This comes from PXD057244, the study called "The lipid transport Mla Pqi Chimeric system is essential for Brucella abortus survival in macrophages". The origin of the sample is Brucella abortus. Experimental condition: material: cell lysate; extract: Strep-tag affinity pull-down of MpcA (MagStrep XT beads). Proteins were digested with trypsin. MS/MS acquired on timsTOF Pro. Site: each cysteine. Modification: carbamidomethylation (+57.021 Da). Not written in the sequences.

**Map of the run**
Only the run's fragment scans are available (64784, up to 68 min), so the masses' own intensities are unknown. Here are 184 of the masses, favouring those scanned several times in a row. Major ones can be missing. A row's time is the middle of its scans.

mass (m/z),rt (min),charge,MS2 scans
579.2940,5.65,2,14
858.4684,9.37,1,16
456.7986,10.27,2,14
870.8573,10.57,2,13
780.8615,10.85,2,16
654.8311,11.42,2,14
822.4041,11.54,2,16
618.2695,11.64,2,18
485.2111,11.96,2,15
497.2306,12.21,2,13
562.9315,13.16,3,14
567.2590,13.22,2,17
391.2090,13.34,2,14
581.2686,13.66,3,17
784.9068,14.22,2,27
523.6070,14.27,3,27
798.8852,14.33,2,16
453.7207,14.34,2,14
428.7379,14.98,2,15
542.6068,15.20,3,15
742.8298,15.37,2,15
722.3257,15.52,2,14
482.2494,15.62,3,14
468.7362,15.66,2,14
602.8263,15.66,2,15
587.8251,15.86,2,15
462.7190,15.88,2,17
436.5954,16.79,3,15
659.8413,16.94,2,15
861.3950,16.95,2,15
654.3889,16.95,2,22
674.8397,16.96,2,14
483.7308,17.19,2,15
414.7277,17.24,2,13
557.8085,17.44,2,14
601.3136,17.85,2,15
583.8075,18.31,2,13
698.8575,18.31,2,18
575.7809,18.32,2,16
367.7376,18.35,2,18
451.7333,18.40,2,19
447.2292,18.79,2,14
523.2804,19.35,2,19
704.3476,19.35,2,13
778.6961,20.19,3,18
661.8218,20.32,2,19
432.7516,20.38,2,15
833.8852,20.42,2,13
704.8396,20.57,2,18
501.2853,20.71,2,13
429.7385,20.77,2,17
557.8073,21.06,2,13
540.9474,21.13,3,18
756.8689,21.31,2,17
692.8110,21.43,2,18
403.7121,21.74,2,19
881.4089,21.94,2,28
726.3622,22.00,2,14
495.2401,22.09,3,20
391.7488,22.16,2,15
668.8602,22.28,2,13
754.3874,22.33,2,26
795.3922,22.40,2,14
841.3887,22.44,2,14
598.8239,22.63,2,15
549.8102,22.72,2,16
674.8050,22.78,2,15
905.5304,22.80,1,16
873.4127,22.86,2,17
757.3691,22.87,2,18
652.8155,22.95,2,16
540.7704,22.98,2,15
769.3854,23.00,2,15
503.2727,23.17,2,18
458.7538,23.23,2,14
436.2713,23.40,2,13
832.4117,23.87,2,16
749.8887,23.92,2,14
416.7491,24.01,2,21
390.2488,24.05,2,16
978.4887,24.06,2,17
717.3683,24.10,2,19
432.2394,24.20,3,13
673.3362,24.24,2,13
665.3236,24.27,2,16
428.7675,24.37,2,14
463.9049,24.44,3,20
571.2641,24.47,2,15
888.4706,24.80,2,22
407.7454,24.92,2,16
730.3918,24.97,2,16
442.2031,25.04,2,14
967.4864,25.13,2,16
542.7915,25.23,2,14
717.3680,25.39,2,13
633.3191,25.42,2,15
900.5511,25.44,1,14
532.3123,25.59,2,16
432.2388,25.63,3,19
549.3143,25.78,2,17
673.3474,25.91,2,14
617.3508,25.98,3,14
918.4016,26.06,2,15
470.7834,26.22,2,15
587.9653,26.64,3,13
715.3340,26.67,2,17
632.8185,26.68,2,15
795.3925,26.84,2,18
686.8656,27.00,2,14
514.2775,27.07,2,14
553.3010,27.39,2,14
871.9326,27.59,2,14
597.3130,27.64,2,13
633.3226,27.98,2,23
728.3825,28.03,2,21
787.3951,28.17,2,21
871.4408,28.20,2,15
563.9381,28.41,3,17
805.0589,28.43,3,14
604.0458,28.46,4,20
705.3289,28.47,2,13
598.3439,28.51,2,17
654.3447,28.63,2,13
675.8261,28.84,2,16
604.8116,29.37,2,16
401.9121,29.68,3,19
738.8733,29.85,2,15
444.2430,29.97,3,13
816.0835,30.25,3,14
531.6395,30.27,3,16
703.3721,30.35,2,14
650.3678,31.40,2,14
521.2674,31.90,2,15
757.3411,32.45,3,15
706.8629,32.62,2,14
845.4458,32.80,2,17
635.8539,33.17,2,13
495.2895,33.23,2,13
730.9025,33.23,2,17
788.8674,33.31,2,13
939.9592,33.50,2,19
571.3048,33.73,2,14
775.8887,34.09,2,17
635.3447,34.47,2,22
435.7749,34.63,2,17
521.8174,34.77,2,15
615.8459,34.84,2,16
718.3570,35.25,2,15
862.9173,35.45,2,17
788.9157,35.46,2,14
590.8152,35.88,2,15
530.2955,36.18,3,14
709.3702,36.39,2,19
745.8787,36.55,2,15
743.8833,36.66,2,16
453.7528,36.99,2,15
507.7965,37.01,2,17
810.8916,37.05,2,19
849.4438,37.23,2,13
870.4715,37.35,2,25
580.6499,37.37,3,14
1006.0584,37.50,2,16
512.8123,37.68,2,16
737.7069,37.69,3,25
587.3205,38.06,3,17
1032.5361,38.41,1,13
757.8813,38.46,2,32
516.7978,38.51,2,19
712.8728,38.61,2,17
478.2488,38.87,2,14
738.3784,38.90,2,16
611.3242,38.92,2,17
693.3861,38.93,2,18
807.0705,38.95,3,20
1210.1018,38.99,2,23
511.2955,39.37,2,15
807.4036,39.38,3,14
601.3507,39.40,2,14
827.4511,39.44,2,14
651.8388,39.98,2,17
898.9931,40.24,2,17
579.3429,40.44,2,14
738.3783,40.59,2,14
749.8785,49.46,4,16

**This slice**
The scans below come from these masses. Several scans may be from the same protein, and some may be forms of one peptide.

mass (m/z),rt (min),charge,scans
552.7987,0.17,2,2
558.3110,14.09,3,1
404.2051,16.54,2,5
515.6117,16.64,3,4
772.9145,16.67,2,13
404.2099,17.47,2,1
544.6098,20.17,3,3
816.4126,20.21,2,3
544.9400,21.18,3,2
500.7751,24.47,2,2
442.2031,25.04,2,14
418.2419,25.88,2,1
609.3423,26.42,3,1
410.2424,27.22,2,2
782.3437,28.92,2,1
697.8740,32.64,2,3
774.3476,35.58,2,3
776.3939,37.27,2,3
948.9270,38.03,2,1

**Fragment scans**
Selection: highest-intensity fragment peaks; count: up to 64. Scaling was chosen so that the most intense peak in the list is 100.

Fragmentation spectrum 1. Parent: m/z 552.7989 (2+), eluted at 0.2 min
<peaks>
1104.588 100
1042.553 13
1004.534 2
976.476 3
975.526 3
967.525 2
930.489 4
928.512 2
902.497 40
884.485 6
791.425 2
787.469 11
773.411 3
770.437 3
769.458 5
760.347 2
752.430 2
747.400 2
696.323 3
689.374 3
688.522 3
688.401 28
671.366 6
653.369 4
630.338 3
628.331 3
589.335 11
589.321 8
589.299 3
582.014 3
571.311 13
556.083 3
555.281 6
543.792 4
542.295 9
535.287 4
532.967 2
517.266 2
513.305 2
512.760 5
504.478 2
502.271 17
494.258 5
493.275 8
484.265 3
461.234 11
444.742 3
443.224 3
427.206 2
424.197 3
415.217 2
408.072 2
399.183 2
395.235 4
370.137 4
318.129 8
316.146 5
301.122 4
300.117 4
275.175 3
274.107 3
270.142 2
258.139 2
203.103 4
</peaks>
Possible peptides: {"TTDVVKEGQK": "secure, 99%"}
Protein: Polyribonucleotide nucleotidyltransferase (pnp, Q57A96)
Matched peaks: 203.10 is b2, 275.18 is y2, 300.12 is b3-18, 318.13 is b3, 399.18 is b4-18, 415.22 is internal-TDVV, 443.22 is y4-18, 461.23 is y4, 493.28 is y9-18(2+), 502.27 is y9(2+), 543.79 is parent-18(2+), 571.31 is y5-18, 589.34 is y5, 671.37 is y6-17, 688.40 is y6, 769.46 is y7-18, 770.44 is y7-17, 773.41 is b7, 787.47 is y7, 884.49 is y8-18, 902.50 is y8, 1104.59 is parent

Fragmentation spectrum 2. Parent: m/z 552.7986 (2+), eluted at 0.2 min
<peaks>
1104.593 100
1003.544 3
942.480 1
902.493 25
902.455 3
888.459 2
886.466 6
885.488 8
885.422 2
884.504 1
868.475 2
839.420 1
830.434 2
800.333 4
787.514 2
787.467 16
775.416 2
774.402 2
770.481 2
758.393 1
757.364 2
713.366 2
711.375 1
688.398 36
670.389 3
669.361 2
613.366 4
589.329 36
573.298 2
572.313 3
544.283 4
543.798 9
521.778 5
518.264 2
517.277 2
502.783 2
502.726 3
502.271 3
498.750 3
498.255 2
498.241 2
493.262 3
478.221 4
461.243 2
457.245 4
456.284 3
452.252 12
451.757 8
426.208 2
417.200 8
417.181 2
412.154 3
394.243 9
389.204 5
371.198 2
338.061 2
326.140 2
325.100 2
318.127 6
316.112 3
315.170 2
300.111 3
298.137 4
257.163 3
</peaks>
Same precursor as scan 1 and at about the same time. Shared peaks include scan 1's b3, y4, y5, y6, y7, y8 and y9(2+).
Possible peptides: {"TTDVVKEGQK": "secure, 99%"}
Protein: Polyribonucleotide nucleotidyltransferase (pnp, Q57A96)
Matched peaks: 257.16 is y2-18, 315.17 is y3-17, 318.13 is b3, 389.20 is a4, 394.24 is y7(2+), 417.20 is b4, 451.76 is y8(2+), 456.28 is internal-VVKE, 461.24 is y4, 493.26 is y9-18(2+), 498.26 is b5-18, 502.27 is y9(2+), 543.80 is parent-18(2+), 544.28 is parent-17(2+), 572.31 is y5-17, 589.33 is y5, 670.39 is y6-18, 688.40 is y6, 787.47 is y7, 830.43 is b8, 902.49 is y8, 1003.54 is y9, 1104.59 is parent

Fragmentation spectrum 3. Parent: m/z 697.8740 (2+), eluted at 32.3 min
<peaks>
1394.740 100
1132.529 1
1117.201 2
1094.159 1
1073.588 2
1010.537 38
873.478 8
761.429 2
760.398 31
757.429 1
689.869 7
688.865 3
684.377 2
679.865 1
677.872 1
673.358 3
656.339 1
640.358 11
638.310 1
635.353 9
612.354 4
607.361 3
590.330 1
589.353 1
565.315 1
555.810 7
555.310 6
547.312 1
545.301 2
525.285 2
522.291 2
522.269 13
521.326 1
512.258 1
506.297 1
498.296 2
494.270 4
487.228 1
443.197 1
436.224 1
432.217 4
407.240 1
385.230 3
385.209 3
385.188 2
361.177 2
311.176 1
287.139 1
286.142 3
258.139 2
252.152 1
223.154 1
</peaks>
Possible peptides: {"DGLVHISQLAADR": "secure, 99%"}
Protein: Polyribonucleotide nucleotidyltransferase (pnp, Q57A96)
Matched peaks: 286.14 is b3, 361.18 is y3, 385.21 is b4, 407.24 is internal-GLVH, 432.22 is y4, 494.27 is a5, 522.27 is b5, 545.30 is y5, 555.31 is y10(2+), 555.81 is y10(2+) 13C, 635.35 is b6, 640.36 is y12(2+), 656.34 is y6-17, 673.36 is y6, 688.87 is parent-18(2+), 760.40 is y7, 873.48 is y8, 1010.54 is y9, 1394.74 is parent

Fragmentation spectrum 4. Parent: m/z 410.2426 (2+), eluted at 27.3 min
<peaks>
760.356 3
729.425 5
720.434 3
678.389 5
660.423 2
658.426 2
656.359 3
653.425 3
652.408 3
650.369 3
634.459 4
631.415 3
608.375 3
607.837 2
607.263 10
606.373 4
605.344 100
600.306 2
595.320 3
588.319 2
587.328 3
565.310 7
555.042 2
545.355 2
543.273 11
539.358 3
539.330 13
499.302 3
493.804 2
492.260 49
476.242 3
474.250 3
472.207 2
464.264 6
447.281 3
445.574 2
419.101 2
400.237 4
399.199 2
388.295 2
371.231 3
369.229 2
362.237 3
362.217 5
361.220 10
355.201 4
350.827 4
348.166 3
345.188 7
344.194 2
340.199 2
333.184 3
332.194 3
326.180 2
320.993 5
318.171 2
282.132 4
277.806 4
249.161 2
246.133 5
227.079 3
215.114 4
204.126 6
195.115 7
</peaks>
Possible peptides: {"TLLMVSR": "probable, 95%"}
Protein: Formyltetrahydrofolate deformylase (purU, Q579C8)
Matched peaks: 344.19 is y3-17, 361.22 is y3, 474.25 is y4-18, 492.26 is y4, 587.33 is y5-18, 588.32 is y5-17, 605.34 is y5

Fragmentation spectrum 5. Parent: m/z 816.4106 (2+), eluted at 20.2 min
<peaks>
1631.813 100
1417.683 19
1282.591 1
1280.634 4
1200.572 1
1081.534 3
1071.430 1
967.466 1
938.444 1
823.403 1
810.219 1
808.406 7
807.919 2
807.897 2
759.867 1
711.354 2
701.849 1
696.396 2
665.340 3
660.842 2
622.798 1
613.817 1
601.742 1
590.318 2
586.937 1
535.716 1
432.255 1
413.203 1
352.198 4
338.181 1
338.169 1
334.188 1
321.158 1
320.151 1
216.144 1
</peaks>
Possible peptides: {"ITHAQNSADYVSIGR": "secure, 99%"}
Protein: Formyltetrahydrofolate deformylase (purU, Q579C8)
Matched peaks: 334.19 is b3-18, 352.20 is b3, 432.26 is y4, 665.34 is b6, 759.87 is y14(2+), 807.90 is parent-17(2+), 823.40 is b8, 938.44 is b9, 967.47 is y9, 1081.53 is y10, 1200.57 is b11, 1280.63 is y12, 1417.68 is y13, 1631.81 is parent

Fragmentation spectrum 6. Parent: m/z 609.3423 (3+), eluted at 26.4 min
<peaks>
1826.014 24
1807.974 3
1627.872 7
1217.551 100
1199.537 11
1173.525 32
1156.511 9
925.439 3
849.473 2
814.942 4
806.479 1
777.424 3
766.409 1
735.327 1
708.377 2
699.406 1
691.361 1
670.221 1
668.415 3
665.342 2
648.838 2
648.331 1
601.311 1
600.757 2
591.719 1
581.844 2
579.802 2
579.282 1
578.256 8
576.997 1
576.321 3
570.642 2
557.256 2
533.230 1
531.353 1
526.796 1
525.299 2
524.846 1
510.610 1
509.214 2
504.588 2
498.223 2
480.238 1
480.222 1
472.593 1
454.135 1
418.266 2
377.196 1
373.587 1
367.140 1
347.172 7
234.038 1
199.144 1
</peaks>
Possible peptides: {"VVVNHDIPFHHIAVTK": "probable, 90%"}
Protein: Formyltetrahydrofolate deformylase (purU, Q579C8)
Matched peaks: 199.14 is b2, 418.27 is y4, 525.30 is y9(2+), 531.35 is y5, 576.32 is y15(3+), 579.80 is b10(2+), 581.84 is y10(2+), 648.33 is b11(2+), 648.84 is b11(2+) 13C, 668.42 is y6, 777.42 is b7, 1627.87 is y14, 1826.01 is parent

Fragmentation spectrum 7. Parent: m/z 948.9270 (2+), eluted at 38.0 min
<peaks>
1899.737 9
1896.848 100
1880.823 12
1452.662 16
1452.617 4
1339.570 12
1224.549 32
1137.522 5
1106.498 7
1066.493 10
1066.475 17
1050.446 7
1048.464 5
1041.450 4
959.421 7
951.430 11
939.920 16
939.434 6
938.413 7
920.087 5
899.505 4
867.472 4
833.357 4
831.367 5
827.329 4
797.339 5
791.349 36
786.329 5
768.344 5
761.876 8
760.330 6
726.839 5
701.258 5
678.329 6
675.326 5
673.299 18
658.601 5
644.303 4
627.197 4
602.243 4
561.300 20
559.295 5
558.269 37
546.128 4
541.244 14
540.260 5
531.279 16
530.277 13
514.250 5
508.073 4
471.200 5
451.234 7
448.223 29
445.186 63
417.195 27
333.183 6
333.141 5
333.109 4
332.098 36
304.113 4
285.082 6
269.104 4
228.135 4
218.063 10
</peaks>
Possible peptides: {"GCNIIDSAQFDDLDTGR": "secure, 99%"}
Protein: Formyltetrahydrofolate deformylase (purU, Q579C8)
Matched peaks: 218.06 is b2, 228.14 is internal-NI, 304.11 is a3, 332.10 is b3, 333.18 is y3, 445.19 is b4, 448.22 is y4, 530.28 is a5, 540.26 is b5-18, 541.24 is b5-17, 558.27 is b5, 561.30 is y5, 673.30 is b6, 726.84 is y13(2+), 760.33 is b7, 791.35 is y7, 831.37 is b8, 938.41 is y8, 939.92 is parent-18(2+), 959.42 is b9, 1048.46 is y9-18, 1066.48 is y9, 1106.50 is b10, 1137.52 is y10, 1224.55 is y11, 1339.57 is y12, 1452.66 is y13, 1896.85 is parent

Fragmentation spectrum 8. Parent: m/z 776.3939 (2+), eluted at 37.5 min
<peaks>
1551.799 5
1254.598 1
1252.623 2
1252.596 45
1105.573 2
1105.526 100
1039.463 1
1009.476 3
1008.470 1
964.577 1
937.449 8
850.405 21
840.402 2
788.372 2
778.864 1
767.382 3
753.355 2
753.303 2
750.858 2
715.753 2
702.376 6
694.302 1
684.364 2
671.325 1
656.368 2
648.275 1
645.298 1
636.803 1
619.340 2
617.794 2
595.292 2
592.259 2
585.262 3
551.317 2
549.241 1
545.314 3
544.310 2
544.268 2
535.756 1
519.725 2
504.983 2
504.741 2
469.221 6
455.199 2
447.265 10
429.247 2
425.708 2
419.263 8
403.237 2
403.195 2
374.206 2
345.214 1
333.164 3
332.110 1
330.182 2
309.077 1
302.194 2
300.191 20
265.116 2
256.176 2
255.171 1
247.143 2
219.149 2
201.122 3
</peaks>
Possible peptides: {"TVVFPASPGSFASER": "secure, 99%"}
Protein: Formyltetrahydrofolate deformylase (purU, Q579C8)
Matched peaks: 201.12 is b2, 219.15 is internal-VF-28, 247.14 is internal-VF, 300.19 is b3, 403.20 is internal-FPAS, 419.26 is a4, 425.71 is y8(2+), 429.25 is b4-18, 447.27 is b4, 469.22 is y9(2+), 504.74 is y10(2+), 544.27 is y11-18(2+), 544.31 is b5, 617.79 is y12-18(2+), 684.36 is b7-18, 702.38 is b7, 753.36 is y7, 767.38 is parent-18(2+), 850.41 is y8, 937.45 is y9, 1008.47 is y10, 1105.53 is y11, 1252.60 is y12

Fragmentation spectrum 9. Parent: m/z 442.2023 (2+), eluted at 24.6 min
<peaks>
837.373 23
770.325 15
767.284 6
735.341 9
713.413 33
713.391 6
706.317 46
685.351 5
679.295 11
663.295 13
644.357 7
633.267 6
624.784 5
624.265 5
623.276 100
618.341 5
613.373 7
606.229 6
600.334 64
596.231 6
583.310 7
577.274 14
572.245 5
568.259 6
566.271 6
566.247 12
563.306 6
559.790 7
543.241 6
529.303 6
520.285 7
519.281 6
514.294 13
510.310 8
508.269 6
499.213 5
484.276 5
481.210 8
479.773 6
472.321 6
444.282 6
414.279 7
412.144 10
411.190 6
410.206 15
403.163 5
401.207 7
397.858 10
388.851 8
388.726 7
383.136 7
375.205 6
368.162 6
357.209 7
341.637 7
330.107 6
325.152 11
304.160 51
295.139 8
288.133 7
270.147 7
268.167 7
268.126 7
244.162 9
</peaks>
Possible peptides: {"LM(+15.99)GFDER": "secure, 99%"}
Protein: Polyribonucleotide nucleotidyltransferase (pnp, Q57A96)
Matched peaks: 304.16 is y2, 410.21 is parent-64(2+), 566.25 is y4, 623.28 is y5, 706.32 is y6-64, 770.33 is y6

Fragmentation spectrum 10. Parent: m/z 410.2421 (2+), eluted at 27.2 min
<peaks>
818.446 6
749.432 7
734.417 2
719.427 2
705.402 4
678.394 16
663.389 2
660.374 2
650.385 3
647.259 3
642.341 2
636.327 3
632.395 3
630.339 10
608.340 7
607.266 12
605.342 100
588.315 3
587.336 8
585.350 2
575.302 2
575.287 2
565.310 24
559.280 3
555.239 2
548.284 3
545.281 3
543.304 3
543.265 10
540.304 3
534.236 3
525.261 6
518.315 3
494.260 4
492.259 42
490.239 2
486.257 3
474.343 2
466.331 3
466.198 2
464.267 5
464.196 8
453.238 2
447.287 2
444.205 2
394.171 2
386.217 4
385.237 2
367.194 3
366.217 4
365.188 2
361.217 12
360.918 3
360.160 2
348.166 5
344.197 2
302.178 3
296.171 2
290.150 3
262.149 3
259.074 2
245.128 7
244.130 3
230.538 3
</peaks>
The same precursor as scan 4 and at about the same time. The peaks in common include that scan's y3, y4 and y5.
Possible peptides: {"TLLMVSR": "secure, 98%"}
Protein: Formyltetrahydrofolate deformylase (purU, Q579C8)
Matched peaks: 245.13 is y2-17, 262.15 is y2, 344.20 is y3-17, 361.22 is y3, 492.26 is y4, 587.34 is y5-18, 588.32 is y5-17, 605.34 is y5

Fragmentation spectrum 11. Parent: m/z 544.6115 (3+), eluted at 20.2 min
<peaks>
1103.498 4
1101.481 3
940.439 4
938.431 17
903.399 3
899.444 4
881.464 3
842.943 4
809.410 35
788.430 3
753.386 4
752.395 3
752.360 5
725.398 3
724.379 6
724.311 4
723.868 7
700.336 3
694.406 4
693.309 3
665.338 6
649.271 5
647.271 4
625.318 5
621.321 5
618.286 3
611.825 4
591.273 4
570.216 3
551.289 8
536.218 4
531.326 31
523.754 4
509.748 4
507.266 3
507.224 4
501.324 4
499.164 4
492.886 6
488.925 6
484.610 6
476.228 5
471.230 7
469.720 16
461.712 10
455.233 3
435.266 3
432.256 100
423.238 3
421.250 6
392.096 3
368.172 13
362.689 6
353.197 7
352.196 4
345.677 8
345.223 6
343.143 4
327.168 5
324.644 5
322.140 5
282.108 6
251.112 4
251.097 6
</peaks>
The same neutral mass as scan 5, at another charge and at about the same time. Recurring here: scan 5's b3, b6, b9 and y4.
Possible peptides: {"ITHAQNSADYVSIGR": "secure, 99%"}
Protein: Formyltetrahydrofolate deformylase (purU, Q579C8)
Matched peaks: 345.22 is y3, 352.20 is b3, 368.17 is b7-17(2+), 423.24 is b4, 432.26 is y4, 469.72 is b9(2+), 531.33 is y5, 551.29 is b5, 665.34 is b6, 700.34 is y13-18(2+), 752.36 is b7, 809.41 is y7, 938.43 is b9, 1101.48 is b10

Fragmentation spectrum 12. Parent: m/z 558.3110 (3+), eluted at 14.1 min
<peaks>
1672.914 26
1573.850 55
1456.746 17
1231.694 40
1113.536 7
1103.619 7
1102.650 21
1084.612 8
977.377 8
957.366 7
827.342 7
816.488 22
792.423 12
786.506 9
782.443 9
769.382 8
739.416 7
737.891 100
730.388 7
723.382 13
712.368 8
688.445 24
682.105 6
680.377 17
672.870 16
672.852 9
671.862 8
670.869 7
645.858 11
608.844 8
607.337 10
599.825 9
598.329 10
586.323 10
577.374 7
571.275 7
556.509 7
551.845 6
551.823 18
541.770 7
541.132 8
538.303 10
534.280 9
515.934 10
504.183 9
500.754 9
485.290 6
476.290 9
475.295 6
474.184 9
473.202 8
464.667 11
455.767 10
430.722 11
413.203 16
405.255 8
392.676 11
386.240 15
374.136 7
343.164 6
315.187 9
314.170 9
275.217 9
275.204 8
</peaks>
Possible peptides: {"VVDQETGKEIVAEKK": "secure, 99%"}
Protein: Polyribonucleotide nucleotidyltransferase (pnp, Q57A96)
Matched peaks: 275.20 is y2, 314.17 is b3, 343.16 is internal-VDQ, 386.24 is y3-18, 474.18 is internal-DQET, 475.30 is y4, 541.77 is b10-17(2+), 551.82 is y10(2+), 571.28 is b5, 599.83 is b11(2+), 607.34 is y11-18(2+), 671.86 is y12-17(2+), 680.38 is y12(2+), 737.89 is y13(2+), 816.49 is y7, 1102.65 is y10, 1231.69 is y11, 1456.75 is y13-18, 1573.85 is y14, 1672.91 is parent

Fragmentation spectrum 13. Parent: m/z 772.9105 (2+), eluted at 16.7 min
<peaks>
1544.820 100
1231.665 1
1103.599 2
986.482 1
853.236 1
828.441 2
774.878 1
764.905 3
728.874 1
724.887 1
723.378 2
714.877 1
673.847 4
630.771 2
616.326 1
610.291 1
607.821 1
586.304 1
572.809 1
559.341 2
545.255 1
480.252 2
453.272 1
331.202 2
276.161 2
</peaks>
Relative to scan 12, the neutral mass is about 128.10 Da lighter. Shifted by that mass, divided by the ion's charge: that scan's y11 to 1103.60 (y10 here), y12(2+) to 616.33 (y11(2+) here), y13(2+) to 673.85 (y12(2+) here).
Possible peptides: {"VVDQETGKEIVAEK": "probable, 90%"}
Protein: Polyribonucleotide nucleotidyltransferase (pnp, Q57A96)
Matched peaks: 559.34 is y5, 607.82 is y11-17(2+), 616.33 is y11(2+), 673.85 is y12(2+), 714.88 is y13-17(2+), 723.38 is y13(2+), 986.48 is b9, 1103.60 is y10, 1231.67 is y11, 1544.82 is parent

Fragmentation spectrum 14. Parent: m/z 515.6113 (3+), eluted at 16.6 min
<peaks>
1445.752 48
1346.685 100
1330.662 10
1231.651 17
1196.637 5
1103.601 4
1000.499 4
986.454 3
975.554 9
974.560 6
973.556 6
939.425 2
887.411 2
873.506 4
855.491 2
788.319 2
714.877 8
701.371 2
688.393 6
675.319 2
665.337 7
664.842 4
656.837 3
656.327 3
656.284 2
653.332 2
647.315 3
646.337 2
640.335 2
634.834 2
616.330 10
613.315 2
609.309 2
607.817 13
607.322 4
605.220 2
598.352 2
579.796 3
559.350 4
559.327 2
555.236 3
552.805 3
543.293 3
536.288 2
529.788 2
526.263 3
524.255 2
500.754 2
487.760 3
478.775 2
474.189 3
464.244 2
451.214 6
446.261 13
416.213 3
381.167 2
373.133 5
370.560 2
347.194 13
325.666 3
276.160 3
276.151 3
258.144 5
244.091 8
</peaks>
Same neutral mass as scan 13, at another charge and at about the same time. Shared peaks include scan 13's y5, y10, y11 and y11(2+).
Possible peptides: {"VVDQETGKEIVAEK": "secure, 99%"}
Protein: Polyribonucleotide nucleotidyltransferase (pnp, Q57A96)
Matched peaks: 258.14 is y2-18, 276.16 is y2, 347.19 is y3, 416.21 is internal-ETGK, 446.26 is y4, 478.78 is y9-18(2+), 543.29 is y10-18(2+), 559.35 is y5, 607.32 is y11-18(2+), 607.82 is y11-17(2+), 616.33 is y11(2+), 664.84 is y12-18(2+), 665.34 is y12-17(2+), 688.39 is y6, 714.88 is y13-17(2+), 855.49 is y8-18, 873.51 is y8, 974.56 is y9, 1103.60 is y10, 1231.65 is y11, 1346.69 is y12, 1445.75 is y13

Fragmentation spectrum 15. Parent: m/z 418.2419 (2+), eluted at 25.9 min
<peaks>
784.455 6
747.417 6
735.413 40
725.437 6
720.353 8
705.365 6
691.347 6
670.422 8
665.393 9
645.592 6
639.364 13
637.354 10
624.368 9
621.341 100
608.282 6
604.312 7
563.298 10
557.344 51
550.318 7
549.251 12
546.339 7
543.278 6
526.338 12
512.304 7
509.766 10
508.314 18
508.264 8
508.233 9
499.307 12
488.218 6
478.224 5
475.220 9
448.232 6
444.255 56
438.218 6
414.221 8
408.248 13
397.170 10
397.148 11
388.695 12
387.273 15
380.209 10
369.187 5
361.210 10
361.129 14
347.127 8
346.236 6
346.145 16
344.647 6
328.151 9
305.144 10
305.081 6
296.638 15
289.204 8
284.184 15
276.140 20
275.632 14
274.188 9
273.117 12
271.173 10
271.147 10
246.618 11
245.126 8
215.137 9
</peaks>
Possible peptides: {"TLLM(+15.99)VSR": "favoured, 70%", "none of these": "outside chance, 30%"}
Protein: Formyltetrahydrofolate deformylase (purU, Q579C8), if the peptide is right
Matched peaks: 215.14 is b2, 245.13 is y2-17, 444.26 is y4-64, 508.26 is y4, 557.34 is y5-64, 604.31 is y5-17, 621.34 is y5, 670.42 is y6-64

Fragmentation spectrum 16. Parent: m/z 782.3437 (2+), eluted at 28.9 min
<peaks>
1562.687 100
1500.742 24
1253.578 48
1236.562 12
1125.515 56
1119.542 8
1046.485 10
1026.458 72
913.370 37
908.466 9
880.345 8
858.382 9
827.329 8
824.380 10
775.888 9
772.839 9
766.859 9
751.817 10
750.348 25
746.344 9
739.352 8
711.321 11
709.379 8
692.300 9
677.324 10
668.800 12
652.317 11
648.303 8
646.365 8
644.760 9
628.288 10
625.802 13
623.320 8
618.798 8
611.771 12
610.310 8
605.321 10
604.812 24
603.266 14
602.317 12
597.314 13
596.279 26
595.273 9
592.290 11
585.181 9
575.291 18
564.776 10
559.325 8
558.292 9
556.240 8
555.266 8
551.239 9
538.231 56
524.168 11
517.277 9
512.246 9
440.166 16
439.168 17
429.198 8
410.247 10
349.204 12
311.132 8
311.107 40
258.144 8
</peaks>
Possible peptides: {"YM(+15.99)QVLSDEFCQK": "probable, 90%"}
Protein: Formyltetrahydrofolate deformylase (purU, Q579C8)
Matched peaks: 258.14 is y2-17, 311.11 is b2, 439.17 is b3, 538.23 is b4, 692.30 is y11-17(2+), 711.32 is y5, 750.35 is parent-64(2+), 913.37 is y7, 1026.46 is y8, 1125.52 is y9, 1236.56 is y10-17, 1253.58 is y10

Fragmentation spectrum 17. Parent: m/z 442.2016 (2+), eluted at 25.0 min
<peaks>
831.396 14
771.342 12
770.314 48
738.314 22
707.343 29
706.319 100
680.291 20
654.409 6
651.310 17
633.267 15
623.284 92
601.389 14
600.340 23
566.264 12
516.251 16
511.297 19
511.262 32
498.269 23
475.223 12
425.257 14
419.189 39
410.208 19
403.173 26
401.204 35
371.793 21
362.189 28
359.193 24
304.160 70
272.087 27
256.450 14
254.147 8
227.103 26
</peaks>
The same precursor as scan 9 and at about the same time. Shared peaks include that scan's y2, y5 and y6.
Possible peptides: {"LM(+15.99)GFDER": "secure, 99%"}
Protein: Polyribonucleotide nucleotidyltransferase (pnp, Q57A96)
Matched peaks: 304.16 is y2, 419.19 is y3, 566.26 is y4, 623.28 is y5, 706.32 is y6-64, 770.31 is y6

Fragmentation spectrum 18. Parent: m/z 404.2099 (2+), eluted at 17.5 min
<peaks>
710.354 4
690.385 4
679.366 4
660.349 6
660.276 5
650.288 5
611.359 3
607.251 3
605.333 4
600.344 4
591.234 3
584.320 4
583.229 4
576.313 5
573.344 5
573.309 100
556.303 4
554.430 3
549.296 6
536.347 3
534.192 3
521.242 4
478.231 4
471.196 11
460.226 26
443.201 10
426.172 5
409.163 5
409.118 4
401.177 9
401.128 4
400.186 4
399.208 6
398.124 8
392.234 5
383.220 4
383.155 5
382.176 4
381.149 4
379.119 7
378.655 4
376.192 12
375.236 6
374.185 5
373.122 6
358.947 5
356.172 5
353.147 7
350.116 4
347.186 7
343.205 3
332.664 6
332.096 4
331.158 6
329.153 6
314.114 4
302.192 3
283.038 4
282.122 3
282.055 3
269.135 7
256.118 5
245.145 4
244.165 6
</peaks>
Possible peptides: {"SFLNGNR": "probable, 85%", "none of these": "outside chance, 15%"}
Protein: Formyltetrahydrofolate deformylase (purU, Q579C8)
Matched peaks: 329.15 is y3-17, 443.20 is y4-17, 460.23 is y4, 573.31 is y5

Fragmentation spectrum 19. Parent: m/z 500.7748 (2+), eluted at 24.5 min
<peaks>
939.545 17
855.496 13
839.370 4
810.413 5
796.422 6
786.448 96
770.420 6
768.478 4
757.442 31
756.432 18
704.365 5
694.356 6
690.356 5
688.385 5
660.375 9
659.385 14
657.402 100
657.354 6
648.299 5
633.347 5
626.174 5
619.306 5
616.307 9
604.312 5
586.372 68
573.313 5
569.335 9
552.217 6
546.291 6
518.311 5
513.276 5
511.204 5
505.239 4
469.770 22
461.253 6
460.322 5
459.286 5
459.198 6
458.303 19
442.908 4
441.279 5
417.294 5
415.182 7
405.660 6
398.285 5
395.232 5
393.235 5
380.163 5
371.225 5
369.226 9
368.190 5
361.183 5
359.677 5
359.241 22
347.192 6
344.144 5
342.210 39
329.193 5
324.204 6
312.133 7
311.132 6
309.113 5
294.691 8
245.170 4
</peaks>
Possible peptides: {"DVEAQVLAR": "secure, 99%"}
Protein: Formyltetrahydrofolate deformylase (purU, Q579C8)
Matched peaks: 342.21 is y3-17, 344.14 is b3, 359.24 is y3, 415.18 is b4, 441.28 is y4-17, 458.30 is y4, 569.34 is y5-17, 586.37 is y5, 657.40 is y6, 786.45 is y7

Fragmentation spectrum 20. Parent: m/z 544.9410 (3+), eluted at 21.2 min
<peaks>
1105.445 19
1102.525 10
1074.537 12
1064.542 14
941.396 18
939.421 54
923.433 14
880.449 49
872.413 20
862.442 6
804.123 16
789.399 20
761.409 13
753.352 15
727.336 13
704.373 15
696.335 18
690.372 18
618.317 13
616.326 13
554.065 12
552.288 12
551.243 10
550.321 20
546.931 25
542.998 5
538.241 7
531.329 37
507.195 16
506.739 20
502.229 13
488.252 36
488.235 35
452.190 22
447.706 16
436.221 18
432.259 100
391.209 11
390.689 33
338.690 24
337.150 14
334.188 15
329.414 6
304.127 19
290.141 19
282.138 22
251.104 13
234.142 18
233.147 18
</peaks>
Compared with scan 11, the neutral mass is about 0.99 Da heavier. Recurring here: scan 11's y4 and y5. Moved by the same mass: that scan's b5 to 552.29, b7 to 753.35, b9 to 939.42.
Possible peptides: {"ITHAQ(+0.98)NSADYVSIGR": "uncertain, 55%", "ITHAQN(+0.98)SADYVSIGR": "outside chance, 20%", "none of these": "outside chance, 25%"}
Too few site-determining ions to place the modification firmly.
Protein: Formyltetrahydrofolate deformylase (purU, Q579C8), if the peptide is right
Matched peaks, taking the likeliest candidate: 334.19 is b3-18, 338.69 is y6-18(2+), 432.26 is y4, 452.19 is internal-HAQ(+0.98)N, 531.33 is y5, 552.29 is b5, 753.35 is b7, 862.44 is y8-18, 880.45 is y8, 939.42 is b9

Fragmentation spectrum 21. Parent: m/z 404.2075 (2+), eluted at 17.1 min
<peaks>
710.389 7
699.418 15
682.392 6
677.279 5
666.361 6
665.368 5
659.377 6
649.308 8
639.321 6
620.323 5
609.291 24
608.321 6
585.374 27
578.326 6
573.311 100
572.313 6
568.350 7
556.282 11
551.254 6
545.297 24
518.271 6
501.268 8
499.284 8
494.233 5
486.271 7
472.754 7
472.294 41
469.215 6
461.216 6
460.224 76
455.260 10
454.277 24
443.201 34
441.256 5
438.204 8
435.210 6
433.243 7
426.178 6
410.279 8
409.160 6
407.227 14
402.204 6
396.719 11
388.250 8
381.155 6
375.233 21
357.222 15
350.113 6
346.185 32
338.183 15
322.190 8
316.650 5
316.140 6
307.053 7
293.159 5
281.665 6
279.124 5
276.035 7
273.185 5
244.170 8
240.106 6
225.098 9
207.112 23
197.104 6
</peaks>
Possible peptides: {"SFLNGNR": "probable, 90%"}
Protein: Formyltetrahydrofolate deformylase (purU, Q579C8)
Matched peaks: 207.11 is a2, 346.19 is y3, 443.20 is y4-17, 460.22 is y4, 556.28 is y5-17, 573.31 is y5

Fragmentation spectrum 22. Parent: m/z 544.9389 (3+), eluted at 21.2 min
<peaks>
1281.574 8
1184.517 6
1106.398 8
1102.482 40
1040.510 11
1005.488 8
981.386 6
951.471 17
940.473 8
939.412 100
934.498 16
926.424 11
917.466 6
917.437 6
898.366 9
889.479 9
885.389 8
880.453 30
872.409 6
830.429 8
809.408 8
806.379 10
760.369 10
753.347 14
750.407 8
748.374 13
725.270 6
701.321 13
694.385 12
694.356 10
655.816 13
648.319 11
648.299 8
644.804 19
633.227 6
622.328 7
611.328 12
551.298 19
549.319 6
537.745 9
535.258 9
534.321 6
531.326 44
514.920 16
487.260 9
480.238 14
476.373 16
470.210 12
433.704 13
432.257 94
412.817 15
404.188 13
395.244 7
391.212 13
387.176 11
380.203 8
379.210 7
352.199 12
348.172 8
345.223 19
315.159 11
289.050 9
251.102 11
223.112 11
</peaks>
Relative to scan 11, this peptide measures about 0.98 Da heavier. The peaks in common include scan 11's b3, b5, y3, y4, y5 and y7. Shifted by that mass, divided by the ion's charge: that scan's b7 to 753.35, b9 to 939.41, b9(2+) to 470.21, b10 to 1102.48.
Possible peptides: {"ITHAQN(+0.98)SADYVSIGR": "probable, 90%", "ITHAQ(+0.98)NSADYVSIGR": "outside chance, 5%"}
Too few site-determining ions to place the modification firmly.
Protein: Formyltetrahydrofolate deformylase (purU, Q579C8)
Matched peaks, taking the likeliest candidate: 345.22 is y3, 352.20 is b3, 404.19 is b8-17(2+), 432.26 is y4, 470.21 is b9(2+), 531.33 is y5, 551.30 is b5, 644.80 is b12(2+), 648.32 is b6-18, 694.39 is y6, 701.32 is y13-17(2+), 753.35 is b7, 760.37 is y14(2+), 806.38 is b8-18, 809.41 is y7, 880.45 is y8, 939.41 is b9, 1102.48 is b10, 1184.52 is b11-17

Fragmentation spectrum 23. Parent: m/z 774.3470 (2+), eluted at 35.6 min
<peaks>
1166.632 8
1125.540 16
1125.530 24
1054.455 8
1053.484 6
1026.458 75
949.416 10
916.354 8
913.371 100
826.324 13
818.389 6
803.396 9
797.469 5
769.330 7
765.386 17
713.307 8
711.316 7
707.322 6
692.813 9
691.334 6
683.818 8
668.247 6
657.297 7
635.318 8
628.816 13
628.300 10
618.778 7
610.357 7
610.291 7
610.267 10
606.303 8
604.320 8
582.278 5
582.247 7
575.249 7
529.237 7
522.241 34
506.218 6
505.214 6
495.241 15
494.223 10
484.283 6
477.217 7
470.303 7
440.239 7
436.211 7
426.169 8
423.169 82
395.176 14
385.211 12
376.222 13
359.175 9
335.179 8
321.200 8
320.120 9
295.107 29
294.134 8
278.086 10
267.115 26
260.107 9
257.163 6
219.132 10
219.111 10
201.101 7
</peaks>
Against scan 16, the neutral mass is about 15.99 Da lighter. The peaks in common include that scan's y5, y7, y8 and y9. Moved by the same mass: scan 16's b2 to 295.11, b3 to 423.17, b4 to 522.24.
Possible peptides: {"YMQVLSDEFCQK": "secure, 99%"}
Protein: Formyltetrahydrofolate deformylase (purU, Q579C8)
Matched peaks: 257.16 is y2-18, 260.11 is internal-MQ, 267.12 is a2, 295.11 is b2, 359.18 is internal-MQV, 395.18 is a3, 423.17 is b3, 505.21 is b4-17, 522.24 is b4, 582.28 is y4, 618.78 is y10-17(2+), 635.32 is b5, 683.82 is y11-18(2+), 692.81 is y11(2+), 711.32 is y5, 826.32 is y6, 913.37 is y7, 949.42 is b8-17, 1026.46 is y8, 1125.53 is y9

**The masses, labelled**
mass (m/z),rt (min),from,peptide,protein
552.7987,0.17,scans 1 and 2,TTDVVKEGQK,pnp
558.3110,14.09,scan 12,VVDQETGKEIVAEKK,pnp
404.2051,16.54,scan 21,SFLNGNR,purU
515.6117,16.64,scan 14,VVDQETGKEIVAEK,pnp
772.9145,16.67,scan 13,VVDQETGKEIVAEK,pnp
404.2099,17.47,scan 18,SFLNGNR,purU
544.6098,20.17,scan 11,ITHAQNSADYVSIGR,purU
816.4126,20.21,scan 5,ITHAQNSADYVSIGR,purU
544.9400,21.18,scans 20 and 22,ITHAQN(+0.98)SADYVSIGR (site uncertain),purU
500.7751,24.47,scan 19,DVEAQVLAR,purU
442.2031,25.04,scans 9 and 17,LM(+15.99)GFDER,pnp
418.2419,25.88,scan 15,TLLM(+15.99)VSR (uncertain),"purU, if the peptide is right"
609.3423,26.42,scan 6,VVVNHDIPFHHIAVTK,purU
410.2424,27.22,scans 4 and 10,TLLMVSR,purU
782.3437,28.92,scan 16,YM(+15.99)QVLSDEFCQK,purU
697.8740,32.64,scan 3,DGLVHISQLAADR,pnp
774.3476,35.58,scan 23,YMQVLSDEFCQK,purU
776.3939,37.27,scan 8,TVVFPASPGSFASER,purU
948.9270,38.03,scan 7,GCNIIDSAQFDDLDTGR,purU

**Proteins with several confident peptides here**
- Scans 1, 2, 3, 9, 12, 13, 14 and 17: 5 peptides of Polyribonucleotide nucleotidyltransferase (pnp, Q57A96). These scans cover residues 648-660, 664-673, 678-684 and 693-707 of its 714 residues.
- Scans 4, 5, 6, 7, 8, 10, 11, 16, 18, 19, 21, 22 and 23: 8 peptides of Formyltetrahydrofolate deformylase (purU, Q579C8). These scans cover residues 28-44, 88-94, 128-143, 170-181, 238-261 and 271-292 of its 294 residues. Scans 15 and 20 may belong here too.